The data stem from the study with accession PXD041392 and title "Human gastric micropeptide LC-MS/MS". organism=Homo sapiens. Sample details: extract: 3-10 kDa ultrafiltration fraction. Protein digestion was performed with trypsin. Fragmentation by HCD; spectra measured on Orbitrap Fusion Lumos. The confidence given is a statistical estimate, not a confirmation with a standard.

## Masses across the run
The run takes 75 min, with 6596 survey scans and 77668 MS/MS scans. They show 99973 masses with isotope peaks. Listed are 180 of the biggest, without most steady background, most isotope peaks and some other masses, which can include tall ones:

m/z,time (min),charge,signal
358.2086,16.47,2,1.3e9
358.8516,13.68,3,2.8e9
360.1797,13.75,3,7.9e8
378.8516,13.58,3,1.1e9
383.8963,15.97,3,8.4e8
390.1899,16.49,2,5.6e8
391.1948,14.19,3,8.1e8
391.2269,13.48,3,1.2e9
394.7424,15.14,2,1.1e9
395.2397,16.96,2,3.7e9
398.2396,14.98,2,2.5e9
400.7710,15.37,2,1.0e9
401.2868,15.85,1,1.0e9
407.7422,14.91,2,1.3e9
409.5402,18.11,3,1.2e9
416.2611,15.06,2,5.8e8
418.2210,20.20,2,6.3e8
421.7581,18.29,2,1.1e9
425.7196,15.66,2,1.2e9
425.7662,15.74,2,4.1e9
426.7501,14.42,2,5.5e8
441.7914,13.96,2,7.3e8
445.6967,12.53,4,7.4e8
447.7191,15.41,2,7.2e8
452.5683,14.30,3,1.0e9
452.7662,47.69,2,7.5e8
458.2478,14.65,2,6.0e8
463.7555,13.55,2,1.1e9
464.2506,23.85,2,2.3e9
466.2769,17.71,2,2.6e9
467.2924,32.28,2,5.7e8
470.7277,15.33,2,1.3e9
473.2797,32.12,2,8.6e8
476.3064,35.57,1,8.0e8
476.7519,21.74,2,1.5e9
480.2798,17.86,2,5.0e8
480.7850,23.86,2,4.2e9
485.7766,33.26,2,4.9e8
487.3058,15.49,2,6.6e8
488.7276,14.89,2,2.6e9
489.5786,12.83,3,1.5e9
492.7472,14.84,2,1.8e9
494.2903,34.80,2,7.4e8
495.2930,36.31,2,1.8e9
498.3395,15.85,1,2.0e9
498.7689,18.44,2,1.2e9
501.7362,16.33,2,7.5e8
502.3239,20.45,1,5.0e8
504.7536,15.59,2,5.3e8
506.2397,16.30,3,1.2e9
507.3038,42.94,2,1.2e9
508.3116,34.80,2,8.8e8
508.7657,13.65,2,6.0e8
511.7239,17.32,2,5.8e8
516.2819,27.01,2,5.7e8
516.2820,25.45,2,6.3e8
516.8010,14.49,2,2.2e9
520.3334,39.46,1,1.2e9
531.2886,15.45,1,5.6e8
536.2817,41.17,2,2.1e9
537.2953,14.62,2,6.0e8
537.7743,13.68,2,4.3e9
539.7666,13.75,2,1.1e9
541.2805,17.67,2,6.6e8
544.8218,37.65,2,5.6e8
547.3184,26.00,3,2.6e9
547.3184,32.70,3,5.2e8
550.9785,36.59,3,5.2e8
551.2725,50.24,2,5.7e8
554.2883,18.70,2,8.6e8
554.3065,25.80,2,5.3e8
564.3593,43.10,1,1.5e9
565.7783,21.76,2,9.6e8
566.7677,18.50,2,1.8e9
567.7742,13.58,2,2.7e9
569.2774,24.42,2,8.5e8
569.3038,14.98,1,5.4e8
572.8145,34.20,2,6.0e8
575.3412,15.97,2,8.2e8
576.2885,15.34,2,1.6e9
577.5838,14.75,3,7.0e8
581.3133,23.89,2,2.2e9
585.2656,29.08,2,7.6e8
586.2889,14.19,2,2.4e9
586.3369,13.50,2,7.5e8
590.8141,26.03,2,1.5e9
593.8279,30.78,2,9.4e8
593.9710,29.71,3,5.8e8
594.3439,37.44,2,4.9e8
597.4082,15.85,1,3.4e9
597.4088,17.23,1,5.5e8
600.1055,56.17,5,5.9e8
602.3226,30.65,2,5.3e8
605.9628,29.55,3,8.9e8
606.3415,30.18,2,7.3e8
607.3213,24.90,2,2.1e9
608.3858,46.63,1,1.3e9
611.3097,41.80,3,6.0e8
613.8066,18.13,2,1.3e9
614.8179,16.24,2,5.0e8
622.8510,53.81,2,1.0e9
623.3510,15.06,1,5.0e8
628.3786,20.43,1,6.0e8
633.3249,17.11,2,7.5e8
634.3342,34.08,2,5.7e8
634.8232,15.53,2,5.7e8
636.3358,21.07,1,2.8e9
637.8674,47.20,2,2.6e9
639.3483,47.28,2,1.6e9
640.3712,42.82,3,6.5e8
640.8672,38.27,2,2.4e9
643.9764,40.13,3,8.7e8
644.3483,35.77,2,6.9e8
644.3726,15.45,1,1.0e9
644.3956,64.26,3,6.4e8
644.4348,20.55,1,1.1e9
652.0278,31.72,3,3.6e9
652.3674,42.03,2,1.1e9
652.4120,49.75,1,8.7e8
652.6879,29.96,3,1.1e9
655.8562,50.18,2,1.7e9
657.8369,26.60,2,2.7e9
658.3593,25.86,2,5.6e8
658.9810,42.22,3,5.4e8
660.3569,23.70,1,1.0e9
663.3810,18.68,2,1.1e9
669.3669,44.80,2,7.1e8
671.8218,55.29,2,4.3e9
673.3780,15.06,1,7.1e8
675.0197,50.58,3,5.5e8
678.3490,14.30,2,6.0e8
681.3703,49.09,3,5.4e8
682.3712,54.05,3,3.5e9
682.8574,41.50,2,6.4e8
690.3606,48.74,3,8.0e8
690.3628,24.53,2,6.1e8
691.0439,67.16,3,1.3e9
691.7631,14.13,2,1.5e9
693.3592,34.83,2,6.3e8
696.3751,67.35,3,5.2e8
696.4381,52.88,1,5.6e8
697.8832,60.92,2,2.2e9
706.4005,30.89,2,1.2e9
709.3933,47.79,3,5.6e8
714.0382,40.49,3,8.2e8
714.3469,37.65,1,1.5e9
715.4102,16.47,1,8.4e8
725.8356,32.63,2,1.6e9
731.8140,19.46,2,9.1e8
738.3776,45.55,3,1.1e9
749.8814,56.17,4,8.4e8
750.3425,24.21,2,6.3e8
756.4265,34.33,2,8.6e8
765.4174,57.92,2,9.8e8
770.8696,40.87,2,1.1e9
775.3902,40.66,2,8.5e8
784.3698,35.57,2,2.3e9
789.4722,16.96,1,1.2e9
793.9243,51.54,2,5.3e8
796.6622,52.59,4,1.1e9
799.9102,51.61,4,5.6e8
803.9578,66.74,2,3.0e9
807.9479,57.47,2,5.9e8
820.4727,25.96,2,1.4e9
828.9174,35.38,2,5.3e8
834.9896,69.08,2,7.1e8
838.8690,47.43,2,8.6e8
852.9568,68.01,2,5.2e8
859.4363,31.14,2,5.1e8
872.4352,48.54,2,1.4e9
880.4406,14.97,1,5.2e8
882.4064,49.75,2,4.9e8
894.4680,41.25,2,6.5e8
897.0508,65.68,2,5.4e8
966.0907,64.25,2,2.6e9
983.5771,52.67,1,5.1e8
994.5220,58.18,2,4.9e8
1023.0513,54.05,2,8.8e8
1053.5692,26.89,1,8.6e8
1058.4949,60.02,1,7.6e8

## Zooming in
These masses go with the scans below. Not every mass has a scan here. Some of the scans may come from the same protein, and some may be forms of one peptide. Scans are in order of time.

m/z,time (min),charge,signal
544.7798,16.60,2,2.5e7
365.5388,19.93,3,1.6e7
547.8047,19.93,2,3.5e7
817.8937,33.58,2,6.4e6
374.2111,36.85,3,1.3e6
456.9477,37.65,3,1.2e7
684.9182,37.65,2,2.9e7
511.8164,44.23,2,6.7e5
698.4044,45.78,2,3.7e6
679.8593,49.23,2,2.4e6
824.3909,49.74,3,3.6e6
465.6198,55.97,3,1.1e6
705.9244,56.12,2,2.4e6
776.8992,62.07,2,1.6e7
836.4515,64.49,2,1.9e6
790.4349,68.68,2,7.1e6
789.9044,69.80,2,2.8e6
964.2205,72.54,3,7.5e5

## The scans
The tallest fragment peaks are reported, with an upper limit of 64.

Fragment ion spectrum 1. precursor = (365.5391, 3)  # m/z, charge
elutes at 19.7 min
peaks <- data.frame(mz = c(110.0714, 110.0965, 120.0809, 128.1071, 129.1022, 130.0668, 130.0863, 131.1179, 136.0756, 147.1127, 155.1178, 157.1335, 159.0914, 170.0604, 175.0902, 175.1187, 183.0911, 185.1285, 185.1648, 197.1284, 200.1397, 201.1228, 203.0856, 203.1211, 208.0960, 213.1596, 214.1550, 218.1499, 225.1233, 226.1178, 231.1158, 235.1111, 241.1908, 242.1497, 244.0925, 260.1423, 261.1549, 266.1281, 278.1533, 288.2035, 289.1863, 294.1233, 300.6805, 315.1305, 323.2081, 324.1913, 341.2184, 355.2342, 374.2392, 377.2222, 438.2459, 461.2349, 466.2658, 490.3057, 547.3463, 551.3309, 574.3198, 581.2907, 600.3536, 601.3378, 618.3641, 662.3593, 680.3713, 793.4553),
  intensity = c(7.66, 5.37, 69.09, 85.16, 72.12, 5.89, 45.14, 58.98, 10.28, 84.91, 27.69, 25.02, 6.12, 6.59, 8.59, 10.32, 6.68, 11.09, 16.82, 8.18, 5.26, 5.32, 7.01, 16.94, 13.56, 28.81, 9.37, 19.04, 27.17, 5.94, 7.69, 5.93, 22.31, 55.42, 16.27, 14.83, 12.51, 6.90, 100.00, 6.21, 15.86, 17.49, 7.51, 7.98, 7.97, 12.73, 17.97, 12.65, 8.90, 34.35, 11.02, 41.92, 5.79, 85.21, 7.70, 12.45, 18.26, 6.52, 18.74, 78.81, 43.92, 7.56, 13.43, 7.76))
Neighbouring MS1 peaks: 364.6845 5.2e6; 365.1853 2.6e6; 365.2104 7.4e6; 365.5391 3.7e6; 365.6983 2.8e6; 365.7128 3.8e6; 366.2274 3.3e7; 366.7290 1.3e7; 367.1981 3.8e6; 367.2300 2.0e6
Peptide candidates:
#1 VMALELGPHK | 90%
Assignments:
y1: 147.1127
y4: 438.2459
y5: 551.3309
y6: 680.3713
y7: 793.4553
b2: 231.1158
y1-H2O: 129.1022
y1-NH3: 130.0863
y6-H2O: 662.3593
a2: 203.1211
Imm-H: 110.0714

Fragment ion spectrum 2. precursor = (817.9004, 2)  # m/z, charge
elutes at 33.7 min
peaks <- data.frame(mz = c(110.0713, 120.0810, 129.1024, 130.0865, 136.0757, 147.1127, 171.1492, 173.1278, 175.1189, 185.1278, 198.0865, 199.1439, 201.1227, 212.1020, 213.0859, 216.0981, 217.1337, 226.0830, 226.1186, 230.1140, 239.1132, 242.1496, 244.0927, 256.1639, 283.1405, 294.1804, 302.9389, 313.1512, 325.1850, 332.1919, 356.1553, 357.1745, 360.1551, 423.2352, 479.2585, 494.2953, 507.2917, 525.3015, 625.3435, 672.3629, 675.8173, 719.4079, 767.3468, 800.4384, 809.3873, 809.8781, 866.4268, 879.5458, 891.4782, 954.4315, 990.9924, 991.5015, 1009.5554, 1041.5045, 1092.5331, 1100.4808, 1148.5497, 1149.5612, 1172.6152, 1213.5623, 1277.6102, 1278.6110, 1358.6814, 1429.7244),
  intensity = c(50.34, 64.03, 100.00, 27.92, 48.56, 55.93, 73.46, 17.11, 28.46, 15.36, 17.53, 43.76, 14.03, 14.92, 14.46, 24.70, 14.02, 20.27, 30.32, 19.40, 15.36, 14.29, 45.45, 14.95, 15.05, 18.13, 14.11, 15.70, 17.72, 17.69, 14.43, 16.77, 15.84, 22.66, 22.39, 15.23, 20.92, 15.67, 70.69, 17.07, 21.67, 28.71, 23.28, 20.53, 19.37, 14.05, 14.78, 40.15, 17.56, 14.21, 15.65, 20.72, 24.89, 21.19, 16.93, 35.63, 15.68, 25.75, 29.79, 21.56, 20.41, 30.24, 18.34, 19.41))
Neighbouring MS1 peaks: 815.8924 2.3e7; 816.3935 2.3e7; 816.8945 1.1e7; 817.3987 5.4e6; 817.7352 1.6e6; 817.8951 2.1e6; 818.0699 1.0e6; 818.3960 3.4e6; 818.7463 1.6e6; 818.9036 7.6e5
Peptide candidates:
#1 KTEQGPQVDETQFK | 70%
#2 none of these | 30%
Assignments:
y1: 147.1127
y2: 294.1804
y6: 767.3468
y7: 866.4268
y10: 1148.5497
b11: 1213.5623
y1-H2O: 129.1024
y1-NH3: 130.0865
precursor-NH3++: 809.3873
Imm-F: 120.0810

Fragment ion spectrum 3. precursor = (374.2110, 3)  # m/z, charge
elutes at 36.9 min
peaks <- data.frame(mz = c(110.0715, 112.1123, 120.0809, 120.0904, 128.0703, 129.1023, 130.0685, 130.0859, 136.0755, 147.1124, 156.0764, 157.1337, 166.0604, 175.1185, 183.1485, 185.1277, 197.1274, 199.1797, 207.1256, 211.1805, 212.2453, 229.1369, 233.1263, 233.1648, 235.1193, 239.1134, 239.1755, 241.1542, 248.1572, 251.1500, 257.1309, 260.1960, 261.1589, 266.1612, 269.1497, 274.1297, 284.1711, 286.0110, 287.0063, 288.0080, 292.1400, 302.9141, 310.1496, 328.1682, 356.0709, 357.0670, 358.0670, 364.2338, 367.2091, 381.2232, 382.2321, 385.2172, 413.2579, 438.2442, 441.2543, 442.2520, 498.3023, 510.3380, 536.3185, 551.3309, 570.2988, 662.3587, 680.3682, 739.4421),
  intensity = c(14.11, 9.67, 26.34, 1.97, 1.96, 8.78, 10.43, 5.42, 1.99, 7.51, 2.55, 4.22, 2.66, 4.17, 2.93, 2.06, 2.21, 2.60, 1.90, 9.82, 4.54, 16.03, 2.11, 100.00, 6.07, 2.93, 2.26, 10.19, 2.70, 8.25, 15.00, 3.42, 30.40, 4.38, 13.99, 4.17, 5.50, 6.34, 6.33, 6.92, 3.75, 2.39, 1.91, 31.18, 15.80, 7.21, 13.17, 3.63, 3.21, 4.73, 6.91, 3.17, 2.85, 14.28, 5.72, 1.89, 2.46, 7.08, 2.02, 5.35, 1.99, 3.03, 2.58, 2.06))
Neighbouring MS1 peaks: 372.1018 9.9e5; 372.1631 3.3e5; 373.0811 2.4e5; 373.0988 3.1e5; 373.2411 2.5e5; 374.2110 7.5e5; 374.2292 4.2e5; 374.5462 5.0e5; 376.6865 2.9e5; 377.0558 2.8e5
Relative to scan 1, the neutral mass is about 26.02 Da heavier. Shared peaks include that scan's y1, y4, y5 and y6. Shifted by that mass: scan 1's b2 to 257.1309.
Peptide candidates:
#1 [Delta:H(2)C(2)]-VMALELGPHK | 85%
#2 none of these | 15%
Assignments:
y1: 147.1124
y2: 284.1711
y3: 381.2232
y4: 438.2442
y5: 551.3309
y6: 680.3682
b2: 257.1309
b3: 328.1682
b4: 441.2543
b5: 570.2988
y1-H2O: 129.1023
y1-NH3: 130.0859
y2-H2O: 266.1612
y6-H2O: 662.3587
a2: 229.1369
a4: 413.2579
int. GPH: 292.1400
Imm-H: 110.0715

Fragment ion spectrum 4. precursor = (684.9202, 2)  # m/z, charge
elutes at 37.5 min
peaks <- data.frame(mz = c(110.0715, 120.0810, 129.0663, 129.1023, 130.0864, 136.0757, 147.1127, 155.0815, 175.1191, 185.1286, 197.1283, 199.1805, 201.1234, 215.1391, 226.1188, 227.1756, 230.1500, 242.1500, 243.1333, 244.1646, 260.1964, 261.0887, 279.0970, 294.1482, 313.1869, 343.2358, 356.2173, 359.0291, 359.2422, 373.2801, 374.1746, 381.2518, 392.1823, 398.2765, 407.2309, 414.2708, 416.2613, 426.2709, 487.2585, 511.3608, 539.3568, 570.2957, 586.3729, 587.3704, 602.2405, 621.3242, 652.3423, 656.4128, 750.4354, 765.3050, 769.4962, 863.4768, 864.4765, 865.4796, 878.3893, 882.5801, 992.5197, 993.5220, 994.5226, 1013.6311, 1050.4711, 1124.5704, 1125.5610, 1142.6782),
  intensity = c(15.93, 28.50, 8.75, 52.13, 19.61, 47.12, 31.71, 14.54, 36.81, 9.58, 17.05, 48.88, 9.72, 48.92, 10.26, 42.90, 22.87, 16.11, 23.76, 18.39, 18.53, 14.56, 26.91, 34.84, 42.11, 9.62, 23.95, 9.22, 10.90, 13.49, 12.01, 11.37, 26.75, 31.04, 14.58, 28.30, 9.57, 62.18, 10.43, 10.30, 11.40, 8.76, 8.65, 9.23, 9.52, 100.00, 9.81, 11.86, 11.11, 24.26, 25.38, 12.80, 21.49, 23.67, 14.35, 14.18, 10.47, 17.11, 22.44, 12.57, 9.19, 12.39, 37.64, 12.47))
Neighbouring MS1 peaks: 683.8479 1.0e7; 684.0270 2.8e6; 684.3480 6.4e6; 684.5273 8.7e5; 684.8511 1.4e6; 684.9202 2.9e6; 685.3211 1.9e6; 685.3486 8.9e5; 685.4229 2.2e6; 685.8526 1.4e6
Peptide candidates:
#1 LLEMILNKPGLK | 99%
Assignments:
y1: 147.1127
y2: 260.1964
y4: 414.2708
y6: 656.4128
y7: 769.4962
y8: 882.5801
y9: 1013.6311
y10: 1142.6782
b2: 227.1756
b3: 356.2173
b4: 487.2585
y1-H2O: 129.1023
y1-NH3: 130.0864
a2: 199.1805
int. LEM: 374.1746

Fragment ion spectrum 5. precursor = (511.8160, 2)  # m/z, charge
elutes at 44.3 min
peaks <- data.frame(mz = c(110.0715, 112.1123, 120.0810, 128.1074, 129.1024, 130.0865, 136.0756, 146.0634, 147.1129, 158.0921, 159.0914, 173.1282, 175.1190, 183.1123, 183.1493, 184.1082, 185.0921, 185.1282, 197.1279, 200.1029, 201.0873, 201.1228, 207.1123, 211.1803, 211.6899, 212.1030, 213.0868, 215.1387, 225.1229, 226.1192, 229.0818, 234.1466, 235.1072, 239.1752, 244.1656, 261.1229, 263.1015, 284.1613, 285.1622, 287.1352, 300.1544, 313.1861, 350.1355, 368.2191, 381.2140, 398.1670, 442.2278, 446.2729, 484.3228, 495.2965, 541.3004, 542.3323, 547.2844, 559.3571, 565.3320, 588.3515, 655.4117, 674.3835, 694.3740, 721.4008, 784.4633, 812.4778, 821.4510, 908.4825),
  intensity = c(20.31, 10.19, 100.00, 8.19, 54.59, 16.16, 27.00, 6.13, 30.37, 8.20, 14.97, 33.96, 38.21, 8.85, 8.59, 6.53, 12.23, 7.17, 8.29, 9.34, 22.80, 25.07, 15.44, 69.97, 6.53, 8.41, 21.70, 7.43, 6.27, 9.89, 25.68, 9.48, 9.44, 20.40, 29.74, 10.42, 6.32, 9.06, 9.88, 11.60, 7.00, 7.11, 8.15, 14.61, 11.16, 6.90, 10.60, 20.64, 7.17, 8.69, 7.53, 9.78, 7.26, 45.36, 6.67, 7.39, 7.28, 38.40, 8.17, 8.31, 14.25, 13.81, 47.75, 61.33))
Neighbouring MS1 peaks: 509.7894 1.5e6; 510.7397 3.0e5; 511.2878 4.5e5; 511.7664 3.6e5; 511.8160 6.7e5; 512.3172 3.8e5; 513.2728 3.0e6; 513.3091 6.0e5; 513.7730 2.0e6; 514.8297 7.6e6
Peptide candidates:
#1 [Delta:H(2)C(2)]-LVEIAQVPK | 85%
#2 none of these | 15%
Assignments:
y1: 147.1129
y2: 244.1656
y5: 542.3323
y6: 655.4117
y7: 784.4633
b2: 239.1752
b3: 368.2191
y1-H2O: 129.1024
y1-NH3: 130.0865
a1: 112.1123
a2: 211.1803

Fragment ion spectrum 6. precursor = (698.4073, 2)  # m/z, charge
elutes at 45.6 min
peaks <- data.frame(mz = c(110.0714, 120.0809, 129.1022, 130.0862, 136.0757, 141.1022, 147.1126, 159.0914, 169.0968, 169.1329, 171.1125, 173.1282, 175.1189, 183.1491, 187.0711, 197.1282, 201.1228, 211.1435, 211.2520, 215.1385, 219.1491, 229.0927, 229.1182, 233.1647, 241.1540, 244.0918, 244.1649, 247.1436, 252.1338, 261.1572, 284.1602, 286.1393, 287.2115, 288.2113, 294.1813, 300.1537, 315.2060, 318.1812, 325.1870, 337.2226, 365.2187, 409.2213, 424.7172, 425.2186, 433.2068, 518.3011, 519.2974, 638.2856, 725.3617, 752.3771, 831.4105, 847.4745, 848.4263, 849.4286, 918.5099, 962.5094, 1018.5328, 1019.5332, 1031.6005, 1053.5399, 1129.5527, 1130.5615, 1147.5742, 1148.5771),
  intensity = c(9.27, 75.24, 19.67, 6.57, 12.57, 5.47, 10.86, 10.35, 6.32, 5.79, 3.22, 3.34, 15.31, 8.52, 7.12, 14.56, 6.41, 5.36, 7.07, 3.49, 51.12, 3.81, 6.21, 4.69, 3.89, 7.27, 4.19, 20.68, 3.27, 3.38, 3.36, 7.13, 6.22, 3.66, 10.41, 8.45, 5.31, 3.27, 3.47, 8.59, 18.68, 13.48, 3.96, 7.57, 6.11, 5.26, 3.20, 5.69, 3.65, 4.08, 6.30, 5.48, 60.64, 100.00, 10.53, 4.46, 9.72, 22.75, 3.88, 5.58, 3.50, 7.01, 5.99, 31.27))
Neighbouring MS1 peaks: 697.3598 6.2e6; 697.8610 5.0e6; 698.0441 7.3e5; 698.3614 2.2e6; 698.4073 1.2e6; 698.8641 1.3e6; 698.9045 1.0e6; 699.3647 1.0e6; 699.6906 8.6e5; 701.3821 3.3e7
Peptide candidates:
#1 [Delta:H(2)C(2)]-LGPALATGNVVVMK | 40%
#2 none of these | 60%
Assignments:
y1: 147.1126
y8: 847.4745
y9: 918.5099
y10: 1031.6005
b2: 197.1282
b3: 294.1813
b4: 365.2187
y1-H2O: 129.1022
y1-NH3: 130.0862
a2: 169.1329
a4: 337.2226

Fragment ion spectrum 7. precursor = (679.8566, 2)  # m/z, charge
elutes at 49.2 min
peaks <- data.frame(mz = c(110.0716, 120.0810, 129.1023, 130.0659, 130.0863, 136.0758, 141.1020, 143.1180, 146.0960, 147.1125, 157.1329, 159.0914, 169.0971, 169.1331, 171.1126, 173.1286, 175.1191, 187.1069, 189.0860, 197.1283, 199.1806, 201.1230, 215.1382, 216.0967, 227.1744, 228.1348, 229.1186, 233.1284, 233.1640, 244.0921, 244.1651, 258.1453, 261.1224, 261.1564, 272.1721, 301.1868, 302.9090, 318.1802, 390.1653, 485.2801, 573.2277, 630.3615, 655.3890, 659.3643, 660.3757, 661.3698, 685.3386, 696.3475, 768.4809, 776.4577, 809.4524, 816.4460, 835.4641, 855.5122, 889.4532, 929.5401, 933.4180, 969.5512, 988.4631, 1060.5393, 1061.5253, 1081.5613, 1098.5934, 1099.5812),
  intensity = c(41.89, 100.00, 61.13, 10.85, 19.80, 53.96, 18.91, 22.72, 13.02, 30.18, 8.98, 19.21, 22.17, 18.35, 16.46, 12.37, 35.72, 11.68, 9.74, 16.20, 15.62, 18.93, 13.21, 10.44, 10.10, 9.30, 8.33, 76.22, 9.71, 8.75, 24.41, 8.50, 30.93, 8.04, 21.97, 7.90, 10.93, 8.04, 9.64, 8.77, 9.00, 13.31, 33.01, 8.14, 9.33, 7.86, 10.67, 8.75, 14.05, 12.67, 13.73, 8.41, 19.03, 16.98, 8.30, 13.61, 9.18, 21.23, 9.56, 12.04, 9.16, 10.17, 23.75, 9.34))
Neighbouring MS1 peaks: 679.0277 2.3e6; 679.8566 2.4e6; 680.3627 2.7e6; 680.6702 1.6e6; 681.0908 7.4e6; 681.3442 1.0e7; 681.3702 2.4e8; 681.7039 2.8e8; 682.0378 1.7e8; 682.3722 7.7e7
Peptide candidates:
#1 [Delta:H(2)C(2)]-SFENSLGINVPR | 65%
#2 none of these | 35%
Assignments:
y1: 175.1191
y2: 272.1721
y4: 485.2801
y6: 655.3890
y7: 768.4809
y8: 855.5122
y9: 969.5512
y10: 1098.5934
b2: 261.1224
b3: 390.1653
b9: 988.4631
y10-NH3: 1081.5613
b5-H2O: 573.2277
a2: 233.1284
int. SLG: 258.1453
Imm-F: 120.0810

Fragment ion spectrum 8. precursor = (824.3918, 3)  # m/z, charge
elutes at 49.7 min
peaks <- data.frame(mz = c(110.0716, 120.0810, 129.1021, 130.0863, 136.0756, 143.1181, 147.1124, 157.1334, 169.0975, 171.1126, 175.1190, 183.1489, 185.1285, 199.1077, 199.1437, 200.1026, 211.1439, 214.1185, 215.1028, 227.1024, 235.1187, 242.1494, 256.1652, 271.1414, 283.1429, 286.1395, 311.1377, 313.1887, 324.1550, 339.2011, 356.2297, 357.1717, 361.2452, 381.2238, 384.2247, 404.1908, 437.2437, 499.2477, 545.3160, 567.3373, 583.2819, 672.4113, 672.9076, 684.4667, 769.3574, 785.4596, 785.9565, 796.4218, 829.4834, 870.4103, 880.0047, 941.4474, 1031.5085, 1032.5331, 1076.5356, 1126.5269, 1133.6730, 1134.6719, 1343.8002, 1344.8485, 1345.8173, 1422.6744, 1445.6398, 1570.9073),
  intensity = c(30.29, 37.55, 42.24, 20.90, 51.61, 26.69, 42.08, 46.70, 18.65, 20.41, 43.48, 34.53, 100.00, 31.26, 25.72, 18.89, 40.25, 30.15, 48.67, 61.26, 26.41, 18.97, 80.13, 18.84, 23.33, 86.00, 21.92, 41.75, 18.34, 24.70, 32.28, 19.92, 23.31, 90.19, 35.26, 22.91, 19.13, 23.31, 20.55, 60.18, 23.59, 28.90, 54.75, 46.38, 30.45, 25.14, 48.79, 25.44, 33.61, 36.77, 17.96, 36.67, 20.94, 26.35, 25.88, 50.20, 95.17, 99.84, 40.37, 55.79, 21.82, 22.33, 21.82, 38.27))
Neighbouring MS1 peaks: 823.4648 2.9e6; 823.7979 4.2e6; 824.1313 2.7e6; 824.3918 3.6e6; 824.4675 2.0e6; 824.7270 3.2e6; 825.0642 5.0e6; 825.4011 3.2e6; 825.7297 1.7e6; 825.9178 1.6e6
Peptide candidates:
#1 VN[Deamidated]AVNPTVVMTSMGQATWSDPHK | 95%
Assignments:
y1: 147.1124
y3: 381.2238
y5: 583.2819
y6: 769.3574
y7: 870.4103
y8: 941.4474
y10: 1126.5269
y13: 1445.6398
b2: 215.1028
b3: 286.1395
b5: 499.2477
b8: 796.4218
y1-H2O: 129.1021
y1-NH3: 130.0863
y5-H2O++: 283.1429
Imm-H: 110.0716

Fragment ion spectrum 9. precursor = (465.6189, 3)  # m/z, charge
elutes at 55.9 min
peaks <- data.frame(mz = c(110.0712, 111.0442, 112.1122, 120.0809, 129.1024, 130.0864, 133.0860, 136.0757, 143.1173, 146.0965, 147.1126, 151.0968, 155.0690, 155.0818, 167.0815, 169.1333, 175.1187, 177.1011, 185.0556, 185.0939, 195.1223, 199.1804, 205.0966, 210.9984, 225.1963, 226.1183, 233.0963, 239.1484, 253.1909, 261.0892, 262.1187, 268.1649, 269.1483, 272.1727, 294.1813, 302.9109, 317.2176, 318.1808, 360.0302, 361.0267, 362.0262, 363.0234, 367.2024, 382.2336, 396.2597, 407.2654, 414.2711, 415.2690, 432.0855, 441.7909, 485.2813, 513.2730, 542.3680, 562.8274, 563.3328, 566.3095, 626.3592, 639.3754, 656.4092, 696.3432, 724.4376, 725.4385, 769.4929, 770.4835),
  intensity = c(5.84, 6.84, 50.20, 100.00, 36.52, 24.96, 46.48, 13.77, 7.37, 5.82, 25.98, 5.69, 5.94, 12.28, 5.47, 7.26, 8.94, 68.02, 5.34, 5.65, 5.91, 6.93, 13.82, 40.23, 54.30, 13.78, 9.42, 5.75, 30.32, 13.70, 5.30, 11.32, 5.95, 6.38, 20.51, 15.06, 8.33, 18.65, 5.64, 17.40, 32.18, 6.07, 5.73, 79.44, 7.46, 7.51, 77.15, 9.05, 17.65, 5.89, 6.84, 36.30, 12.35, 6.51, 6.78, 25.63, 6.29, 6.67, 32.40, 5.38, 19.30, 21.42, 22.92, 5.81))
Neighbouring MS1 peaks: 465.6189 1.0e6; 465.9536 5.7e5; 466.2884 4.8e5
Against scan 4, this peptide measures about 26.01 Da heavier. Shared peaks include that scan's y1, y4, y6 and y7. Shifted by that mass: scan 4's b2 to 253.1909, b3 to 382.2336, b4 to 513.2730.
Peptide candidates:
#1 [Delta:H(2)C(2)]-LLEMILNKPGLK | 90%
Assignments:
y1: 147.1126
y3: 317.2176
y4: 414.2711
y5: 542.3680
y6: 656.4092
y7: 769.4929
y8++: 441.7909
b2: 253.1909
b3: 382.2336
b4: 513.2730
b5: 626.3592
y1-H2O: 129.1024
y1-NH3: 130.0864
y4-H2O: 396.2597
y10-H2O++: 562.8274
a1: 112.1122
a2: 225.1963
a4: 485.2813
int. PGL: 268.1649
y10-H2O++ iso1: 563.3328

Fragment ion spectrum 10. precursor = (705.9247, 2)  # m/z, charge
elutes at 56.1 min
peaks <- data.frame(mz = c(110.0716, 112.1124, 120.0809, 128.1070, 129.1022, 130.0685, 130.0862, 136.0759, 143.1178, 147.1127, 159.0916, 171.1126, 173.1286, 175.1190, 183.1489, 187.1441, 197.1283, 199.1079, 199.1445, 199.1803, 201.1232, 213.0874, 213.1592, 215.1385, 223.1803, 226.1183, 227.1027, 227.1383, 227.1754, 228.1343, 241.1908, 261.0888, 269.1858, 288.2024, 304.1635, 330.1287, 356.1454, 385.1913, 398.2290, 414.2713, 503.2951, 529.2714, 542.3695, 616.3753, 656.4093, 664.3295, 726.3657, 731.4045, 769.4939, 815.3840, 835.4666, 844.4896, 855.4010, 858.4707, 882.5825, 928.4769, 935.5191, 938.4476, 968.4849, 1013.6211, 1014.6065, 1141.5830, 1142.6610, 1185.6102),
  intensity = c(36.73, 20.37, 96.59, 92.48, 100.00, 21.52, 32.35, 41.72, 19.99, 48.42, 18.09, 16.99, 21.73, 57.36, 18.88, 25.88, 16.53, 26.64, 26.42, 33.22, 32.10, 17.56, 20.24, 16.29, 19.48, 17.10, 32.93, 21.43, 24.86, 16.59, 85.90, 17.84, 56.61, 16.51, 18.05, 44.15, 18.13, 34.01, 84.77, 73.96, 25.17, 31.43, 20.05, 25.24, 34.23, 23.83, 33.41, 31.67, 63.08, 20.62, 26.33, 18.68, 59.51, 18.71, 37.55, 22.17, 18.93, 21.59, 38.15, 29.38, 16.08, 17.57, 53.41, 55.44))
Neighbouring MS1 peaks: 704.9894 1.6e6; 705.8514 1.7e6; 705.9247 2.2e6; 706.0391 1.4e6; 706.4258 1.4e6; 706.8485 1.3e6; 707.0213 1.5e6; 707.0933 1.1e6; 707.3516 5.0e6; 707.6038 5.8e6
Against scan 4, the neutral mass is about 42.01 Da heavier. Shared peaks include that scan's y1, y4, y6, y7, y8, y9 and y10. Shifted by that mass: that scan's b2 to 269.1858, b3 to 398.2290, b4 to 529.2714.
Peptide candidates:
#1 [Acetyl]-LLEMILNKPGLK | 70%
#2 none of these | 30%
Assignments:
y1: 147.1127
y4: 414.2713
y5: 542.3695
y6: 656.4093
y7: 769.4939
y8: 882.5825
y9: 1013.6211
y10: 1142.6610
b2: 269.1858
b3: 398.2290
b4: 529.2714
y1-H2O: 129.1022
y1-NH3: 130.0862
a1: 128.1070
a2: 241.1908

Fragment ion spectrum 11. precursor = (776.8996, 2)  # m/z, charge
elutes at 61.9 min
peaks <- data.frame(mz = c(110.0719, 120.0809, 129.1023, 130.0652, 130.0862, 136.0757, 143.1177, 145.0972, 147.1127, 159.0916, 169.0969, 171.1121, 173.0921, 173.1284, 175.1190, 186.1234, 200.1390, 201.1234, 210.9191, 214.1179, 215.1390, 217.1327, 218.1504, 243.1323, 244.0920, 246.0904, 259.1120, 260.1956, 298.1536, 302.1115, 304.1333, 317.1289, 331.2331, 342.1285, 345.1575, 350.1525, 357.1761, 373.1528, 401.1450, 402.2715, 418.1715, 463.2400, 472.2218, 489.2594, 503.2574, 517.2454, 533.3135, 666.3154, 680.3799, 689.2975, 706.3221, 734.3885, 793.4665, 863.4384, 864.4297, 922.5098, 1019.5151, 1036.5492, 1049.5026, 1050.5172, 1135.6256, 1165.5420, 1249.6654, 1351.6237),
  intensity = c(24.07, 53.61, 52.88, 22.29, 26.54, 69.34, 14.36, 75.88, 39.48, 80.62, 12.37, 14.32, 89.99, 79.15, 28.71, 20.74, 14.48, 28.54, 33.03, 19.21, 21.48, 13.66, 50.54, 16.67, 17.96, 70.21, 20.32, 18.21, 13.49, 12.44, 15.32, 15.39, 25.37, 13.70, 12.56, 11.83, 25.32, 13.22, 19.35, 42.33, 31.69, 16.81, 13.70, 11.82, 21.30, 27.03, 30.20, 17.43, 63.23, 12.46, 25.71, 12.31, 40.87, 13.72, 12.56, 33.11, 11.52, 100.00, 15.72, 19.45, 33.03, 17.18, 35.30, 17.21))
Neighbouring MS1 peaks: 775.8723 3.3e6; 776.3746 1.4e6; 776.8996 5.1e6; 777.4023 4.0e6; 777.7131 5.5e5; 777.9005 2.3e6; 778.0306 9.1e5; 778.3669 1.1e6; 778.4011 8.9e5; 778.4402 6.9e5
Peptide candidates:
#1 TAMNVNEIFMAIAK | 99%
Assignments:
y1: 147.1127
y2: 218.1504
y3: 331.2331
y4: 402.2715
y5: 533.3135
y6: 680.3799
y7: 793.4665
y8: 922.5098
y9: 1036.5492
y10: 1135.6256
y11: 1249.6654
b2: 173.0921
b3: 304.1333
b5: 517.2454
y1-H2O: 129.1023
y1-NH3: 130.0862
y2-H2O: 200.1390
y2-NH3: 201.1234
a2: 145.0972
int. NV-CO: 186.1234
int. NV: 214.1179
int. EI-CO: 215.1390
int. EI: 243.1323
int. NE: 244.0920
int. MN: 246.0904
int. AMN: 317.1289
int. MNV: 345.1575
int. FMA: 350.1525
int. NEI: 357.1761
int. IFMA: 463.2400
Imm-F: 120.0809

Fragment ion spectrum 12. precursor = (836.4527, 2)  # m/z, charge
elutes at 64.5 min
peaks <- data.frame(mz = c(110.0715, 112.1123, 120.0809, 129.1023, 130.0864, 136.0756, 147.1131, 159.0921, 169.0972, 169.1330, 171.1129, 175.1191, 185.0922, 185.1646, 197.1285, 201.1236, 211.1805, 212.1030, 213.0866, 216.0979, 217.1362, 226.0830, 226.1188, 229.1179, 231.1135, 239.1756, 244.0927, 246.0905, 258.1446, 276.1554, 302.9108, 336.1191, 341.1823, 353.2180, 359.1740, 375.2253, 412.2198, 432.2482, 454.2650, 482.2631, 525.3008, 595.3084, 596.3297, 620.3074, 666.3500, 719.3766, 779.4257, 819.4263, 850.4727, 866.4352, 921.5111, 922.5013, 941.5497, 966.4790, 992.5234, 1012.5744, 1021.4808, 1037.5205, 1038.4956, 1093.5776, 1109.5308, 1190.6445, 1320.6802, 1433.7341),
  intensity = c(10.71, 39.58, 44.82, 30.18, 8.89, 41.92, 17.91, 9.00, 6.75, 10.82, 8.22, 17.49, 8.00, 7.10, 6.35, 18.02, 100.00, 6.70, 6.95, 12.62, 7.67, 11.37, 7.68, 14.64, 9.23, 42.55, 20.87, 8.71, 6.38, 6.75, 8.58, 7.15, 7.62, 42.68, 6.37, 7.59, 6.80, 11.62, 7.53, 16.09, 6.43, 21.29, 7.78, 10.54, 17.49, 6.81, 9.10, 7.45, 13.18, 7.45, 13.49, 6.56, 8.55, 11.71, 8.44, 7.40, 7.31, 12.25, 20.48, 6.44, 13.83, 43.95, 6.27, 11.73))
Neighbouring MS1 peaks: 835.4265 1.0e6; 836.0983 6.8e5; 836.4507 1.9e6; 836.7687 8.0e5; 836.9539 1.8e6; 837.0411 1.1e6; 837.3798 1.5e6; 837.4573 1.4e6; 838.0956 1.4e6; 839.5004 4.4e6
Peptide candidates:
#1 [Delta:H(2)C(2)]-VINEPTAAALAYGLDK | 85%
#2 none of these | 15%
Assignments:
y1: 147.1131
y3: 375.2253
y4: 432.2482
y5: 595.3084
y6: 666.3500
y7: 779.4257
y8: 850.4727
y9: 921.5111
y10: 992.5234
y11: 1093.5776
y12: 1190.6445
y14: 1433.7341
b2: 239.1756
b3: 353.2180
b4: 482.2631
y1-H2O: 129.1023
y1-NH3: 130.0864
a2: 211.1805
a4: 454.2650
int. GL: 171.1129
int. LD-CO: 201.1236
int. NE-CO: 216.0979
int. NE-H2O: 226.0830
int. LD: 229.1179
int. NE: 244.0927
int. PTAA: 341.1823
int. PTAAA: 412.2198
int. PTAAAL: 525.3008
Imm-Y: 136.0756

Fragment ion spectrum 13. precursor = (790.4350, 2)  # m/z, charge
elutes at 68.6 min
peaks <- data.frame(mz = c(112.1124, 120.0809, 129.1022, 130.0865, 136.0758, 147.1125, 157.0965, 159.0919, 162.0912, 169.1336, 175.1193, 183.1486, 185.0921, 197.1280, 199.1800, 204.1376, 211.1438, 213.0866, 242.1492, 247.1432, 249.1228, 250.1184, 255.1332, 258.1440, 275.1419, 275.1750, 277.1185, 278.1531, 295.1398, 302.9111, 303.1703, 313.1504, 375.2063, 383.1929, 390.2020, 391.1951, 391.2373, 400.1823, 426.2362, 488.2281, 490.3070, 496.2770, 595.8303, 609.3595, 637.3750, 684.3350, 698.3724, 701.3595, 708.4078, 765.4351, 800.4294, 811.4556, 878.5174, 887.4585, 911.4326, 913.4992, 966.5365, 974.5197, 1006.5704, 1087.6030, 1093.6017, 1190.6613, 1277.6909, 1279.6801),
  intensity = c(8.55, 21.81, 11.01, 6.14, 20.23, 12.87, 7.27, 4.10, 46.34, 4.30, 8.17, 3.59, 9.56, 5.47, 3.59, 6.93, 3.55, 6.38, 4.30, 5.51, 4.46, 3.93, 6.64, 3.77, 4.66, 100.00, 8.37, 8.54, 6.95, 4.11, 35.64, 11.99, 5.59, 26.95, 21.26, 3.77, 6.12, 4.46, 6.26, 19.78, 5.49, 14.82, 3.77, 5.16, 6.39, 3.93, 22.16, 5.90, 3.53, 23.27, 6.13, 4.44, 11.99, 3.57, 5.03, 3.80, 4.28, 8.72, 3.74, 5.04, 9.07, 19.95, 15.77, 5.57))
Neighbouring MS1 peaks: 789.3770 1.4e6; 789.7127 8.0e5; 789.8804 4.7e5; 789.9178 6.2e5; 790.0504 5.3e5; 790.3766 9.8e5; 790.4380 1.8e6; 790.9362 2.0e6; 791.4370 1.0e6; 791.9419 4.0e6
Peptide candidates:
#1 [Delta:H(2)C(2)]-LYSPSQIGAFVLMK | 85%
#2 none of these | 15%
Assignments:
y1: 147.1125
y2: 278.1531
y3: 391.2373
y4: 490.3070
y5: 637.3750
y6: 708.4078
y7: 765.4351
y8: 878.5174
y9: 1006.5704
y10: 1093.6017
y11: 1190.6613
y11++: 595.8303
y12: 1277.6909
b2: 303.1703
b3: 390.2020
y1-H2O: 129.1022
y1-NH3: 130.0865
b6-H2O: 684.3350
a1: 112.1124
a2: 275.1750
int. SP-CO: 157.0965
int. SP: 185.0921
int. QI: 242.1492
int. FV: 247.1432
int. PSQ-H2O: 295.1398
int. PSQ: 313.1504
int. SPSQ: 400.1823
int. PSQI: 426.2362
Imm-F: 120.0809
Imm-Y: 136.0758

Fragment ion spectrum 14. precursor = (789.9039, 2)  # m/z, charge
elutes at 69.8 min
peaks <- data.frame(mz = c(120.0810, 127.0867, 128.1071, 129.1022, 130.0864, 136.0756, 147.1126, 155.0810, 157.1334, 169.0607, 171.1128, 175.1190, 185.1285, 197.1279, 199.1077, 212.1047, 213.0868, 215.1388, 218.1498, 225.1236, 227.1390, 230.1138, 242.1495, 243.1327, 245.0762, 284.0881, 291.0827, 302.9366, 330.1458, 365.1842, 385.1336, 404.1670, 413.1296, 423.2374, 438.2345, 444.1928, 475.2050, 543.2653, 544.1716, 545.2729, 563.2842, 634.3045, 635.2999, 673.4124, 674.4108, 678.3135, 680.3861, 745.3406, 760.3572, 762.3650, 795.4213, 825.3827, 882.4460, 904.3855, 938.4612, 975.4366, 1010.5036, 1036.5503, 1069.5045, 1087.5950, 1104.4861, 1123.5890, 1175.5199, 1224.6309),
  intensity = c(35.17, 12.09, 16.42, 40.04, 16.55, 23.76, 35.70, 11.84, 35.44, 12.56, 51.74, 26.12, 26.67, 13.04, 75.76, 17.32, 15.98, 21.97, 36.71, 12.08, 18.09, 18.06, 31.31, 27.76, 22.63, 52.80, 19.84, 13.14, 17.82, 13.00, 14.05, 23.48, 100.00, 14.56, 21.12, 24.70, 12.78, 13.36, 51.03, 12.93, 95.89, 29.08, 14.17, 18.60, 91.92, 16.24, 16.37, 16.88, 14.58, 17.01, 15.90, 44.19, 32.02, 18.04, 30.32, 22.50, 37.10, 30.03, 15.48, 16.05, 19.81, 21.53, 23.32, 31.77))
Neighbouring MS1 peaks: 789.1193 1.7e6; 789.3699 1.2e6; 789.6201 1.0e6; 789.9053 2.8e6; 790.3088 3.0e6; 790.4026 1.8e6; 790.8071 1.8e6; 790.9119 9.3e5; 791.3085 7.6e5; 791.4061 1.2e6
Against scan 11, the neutral mass is about 26.01 Da heavier. The peaks in common include that scan's y1, y2, y6 and y9. Shifted by that mass: scan 11's b2 to 199.1077, b3 to 330.1458, b5 to 543.2653.
Peptide candidates:
#1 [Delta:H(2)C(2)]-TAMNVNEIFMAIAK | 85%
#2 none of these | 15%
Assignments:
y1: 147.1126
y2: 218.1498
y6: 680.3861
y9: 1036.5503
b2: 199.1077
b3: 330.1458
b4: 444.1928
b5: 543.2653
y1-H2O: 129.1022
y1-NH3: 130.0864
a2: 171.1128
Imm-F: 120.0810

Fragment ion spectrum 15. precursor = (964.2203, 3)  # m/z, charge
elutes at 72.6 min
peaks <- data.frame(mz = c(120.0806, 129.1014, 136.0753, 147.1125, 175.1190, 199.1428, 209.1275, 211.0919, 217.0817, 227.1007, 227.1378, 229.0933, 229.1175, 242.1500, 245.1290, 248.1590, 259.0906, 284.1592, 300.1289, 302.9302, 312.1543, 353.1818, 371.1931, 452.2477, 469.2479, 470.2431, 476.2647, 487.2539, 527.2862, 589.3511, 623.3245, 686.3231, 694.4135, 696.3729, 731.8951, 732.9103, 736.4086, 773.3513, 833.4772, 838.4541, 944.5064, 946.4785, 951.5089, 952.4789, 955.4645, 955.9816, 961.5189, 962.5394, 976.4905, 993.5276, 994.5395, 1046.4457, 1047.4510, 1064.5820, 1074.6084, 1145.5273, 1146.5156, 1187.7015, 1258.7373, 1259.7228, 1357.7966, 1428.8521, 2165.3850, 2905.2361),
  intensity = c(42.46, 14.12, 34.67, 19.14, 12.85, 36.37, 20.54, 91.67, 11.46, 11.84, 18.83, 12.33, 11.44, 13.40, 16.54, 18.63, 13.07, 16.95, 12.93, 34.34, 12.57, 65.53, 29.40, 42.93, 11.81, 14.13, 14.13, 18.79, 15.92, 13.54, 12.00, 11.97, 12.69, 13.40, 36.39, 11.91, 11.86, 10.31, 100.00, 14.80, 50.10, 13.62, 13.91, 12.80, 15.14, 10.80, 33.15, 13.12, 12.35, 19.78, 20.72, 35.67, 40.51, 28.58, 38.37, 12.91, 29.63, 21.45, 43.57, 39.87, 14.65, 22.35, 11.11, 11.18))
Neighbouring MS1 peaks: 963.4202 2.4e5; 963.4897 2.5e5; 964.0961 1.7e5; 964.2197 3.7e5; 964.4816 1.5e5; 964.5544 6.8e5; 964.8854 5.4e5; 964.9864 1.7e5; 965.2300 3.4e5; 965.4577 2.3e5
Peptide candidates:
#1 [Acetyl]-ALGSVGPVDLLVNNAAVALLQPFLEVTK | 85%
#2 none of these | 15%
Assignments:
y1: 147.1125
y2: 248.1590
y4: 476.2647
y5: 589.3511
y6: 736.4086
y7: 833.4772
y8: 961.5189
y9: 1074.6084
y10: 1187.7015
y11: 1258.7373
y12: 1357.7966
y13: 1428.8521
b2: 227.1378
b3: 284.1592
b4: 371.1931
b6: 527.2862
b10: 951.5089
b11: 1064.5820
y1-H2O: 129.1014
y8-NH3: 944.5064
b2-H2O: 209.1275
b4-H2O: 353.1818
b5-H2O: 452.2477
b13-H2O: 1259.7228
a2: 199.1428
int. NN: 229.0933
int. DL: 229.1175
int. LQ: 242.1500
int. PF: 245.1290
int. NNA: 300.1289
int. PVD: 312.1543
int. PFLE: 487.2539
Imm-F: 120.0806

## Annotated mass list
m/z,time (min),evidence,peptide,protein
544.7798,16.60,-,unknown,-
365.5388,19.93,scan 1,VMALELGPHK,DCXR
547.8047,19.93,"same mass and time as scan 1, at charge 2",VMALELGPHK,DCXR
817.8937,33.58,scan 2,KTEQGPQVDETQFK (uncertain),"ALDH2, if the peptide is right"
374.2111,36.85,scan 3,[Delta:H(2)C(2)]-VMALELGPHK,DCXR
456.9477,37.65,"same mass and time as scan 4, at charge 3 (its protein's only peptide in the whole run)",LLEMILNKPGLK,AKR1C2 (rests on one peptide)
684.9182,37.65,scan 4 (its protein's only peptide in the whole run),LLEMILNKPGLK,AKR1C2 (rests on one peptide)
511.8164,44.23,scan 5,[Delta:H(2)C(2)]-LVEIAQVPK,UGP2
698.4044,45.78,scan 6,[Delta:H(2)C(2)]-LGPALATGNVVVMK (only a guess),"ALDH2, if the peptide is right"
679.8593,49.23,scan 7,[Delta:H(2)C(2)]-SFENSLGINVPR (uncertain),"UGP2, if the peptide is right"
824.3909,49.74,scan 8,VN[Deamidated]AVNPTVVMTSMGQATWSDPHK,DCXR
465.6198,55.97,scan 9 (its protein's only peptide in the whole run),[Delta:H(2)C(2)]-LLEMILNKPGLK,AKR1C2 (rests on one peptide)
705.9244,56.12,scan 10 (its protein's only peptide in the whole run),[Acetyl]-LLEMILNKPGLK (uncertain),"AKR1C2, if the peptide is right (rests on one peptide)"
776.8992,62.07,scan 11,TAMNVNEIFMAIAK,RAB5C
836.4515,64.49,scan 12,[Delta:H(2)C(2)]-VINEPTAAALAYGLDK,HSPA9
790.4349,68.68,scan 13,[Delta:H(2)C(2)]-LYSPSQIGAFVLMK,HSPA9
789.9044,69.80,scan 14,[Delta:H(2)C(2)]-TAMNVNEIFMAIAK,RAB5C
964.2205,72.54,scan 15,[Acetyl]-ALGSVGPVDLLVNNAAVALLQPFLEVTK,DCXR

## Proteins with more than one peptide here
- Scans 1, 3, 8 and 15: 3 peptides of L-xylulose reductase (DCXR, Q7Z4W1). These scans cover residues 70-97, 162-171 and 174-196 of its 244 residues.
- Scans 12 and 13: 2 peptides of Stress-70 protein, mitochondrial (HSPA9, P38646). These scans cover residues 160-173 and 219-234 of its 679 residues.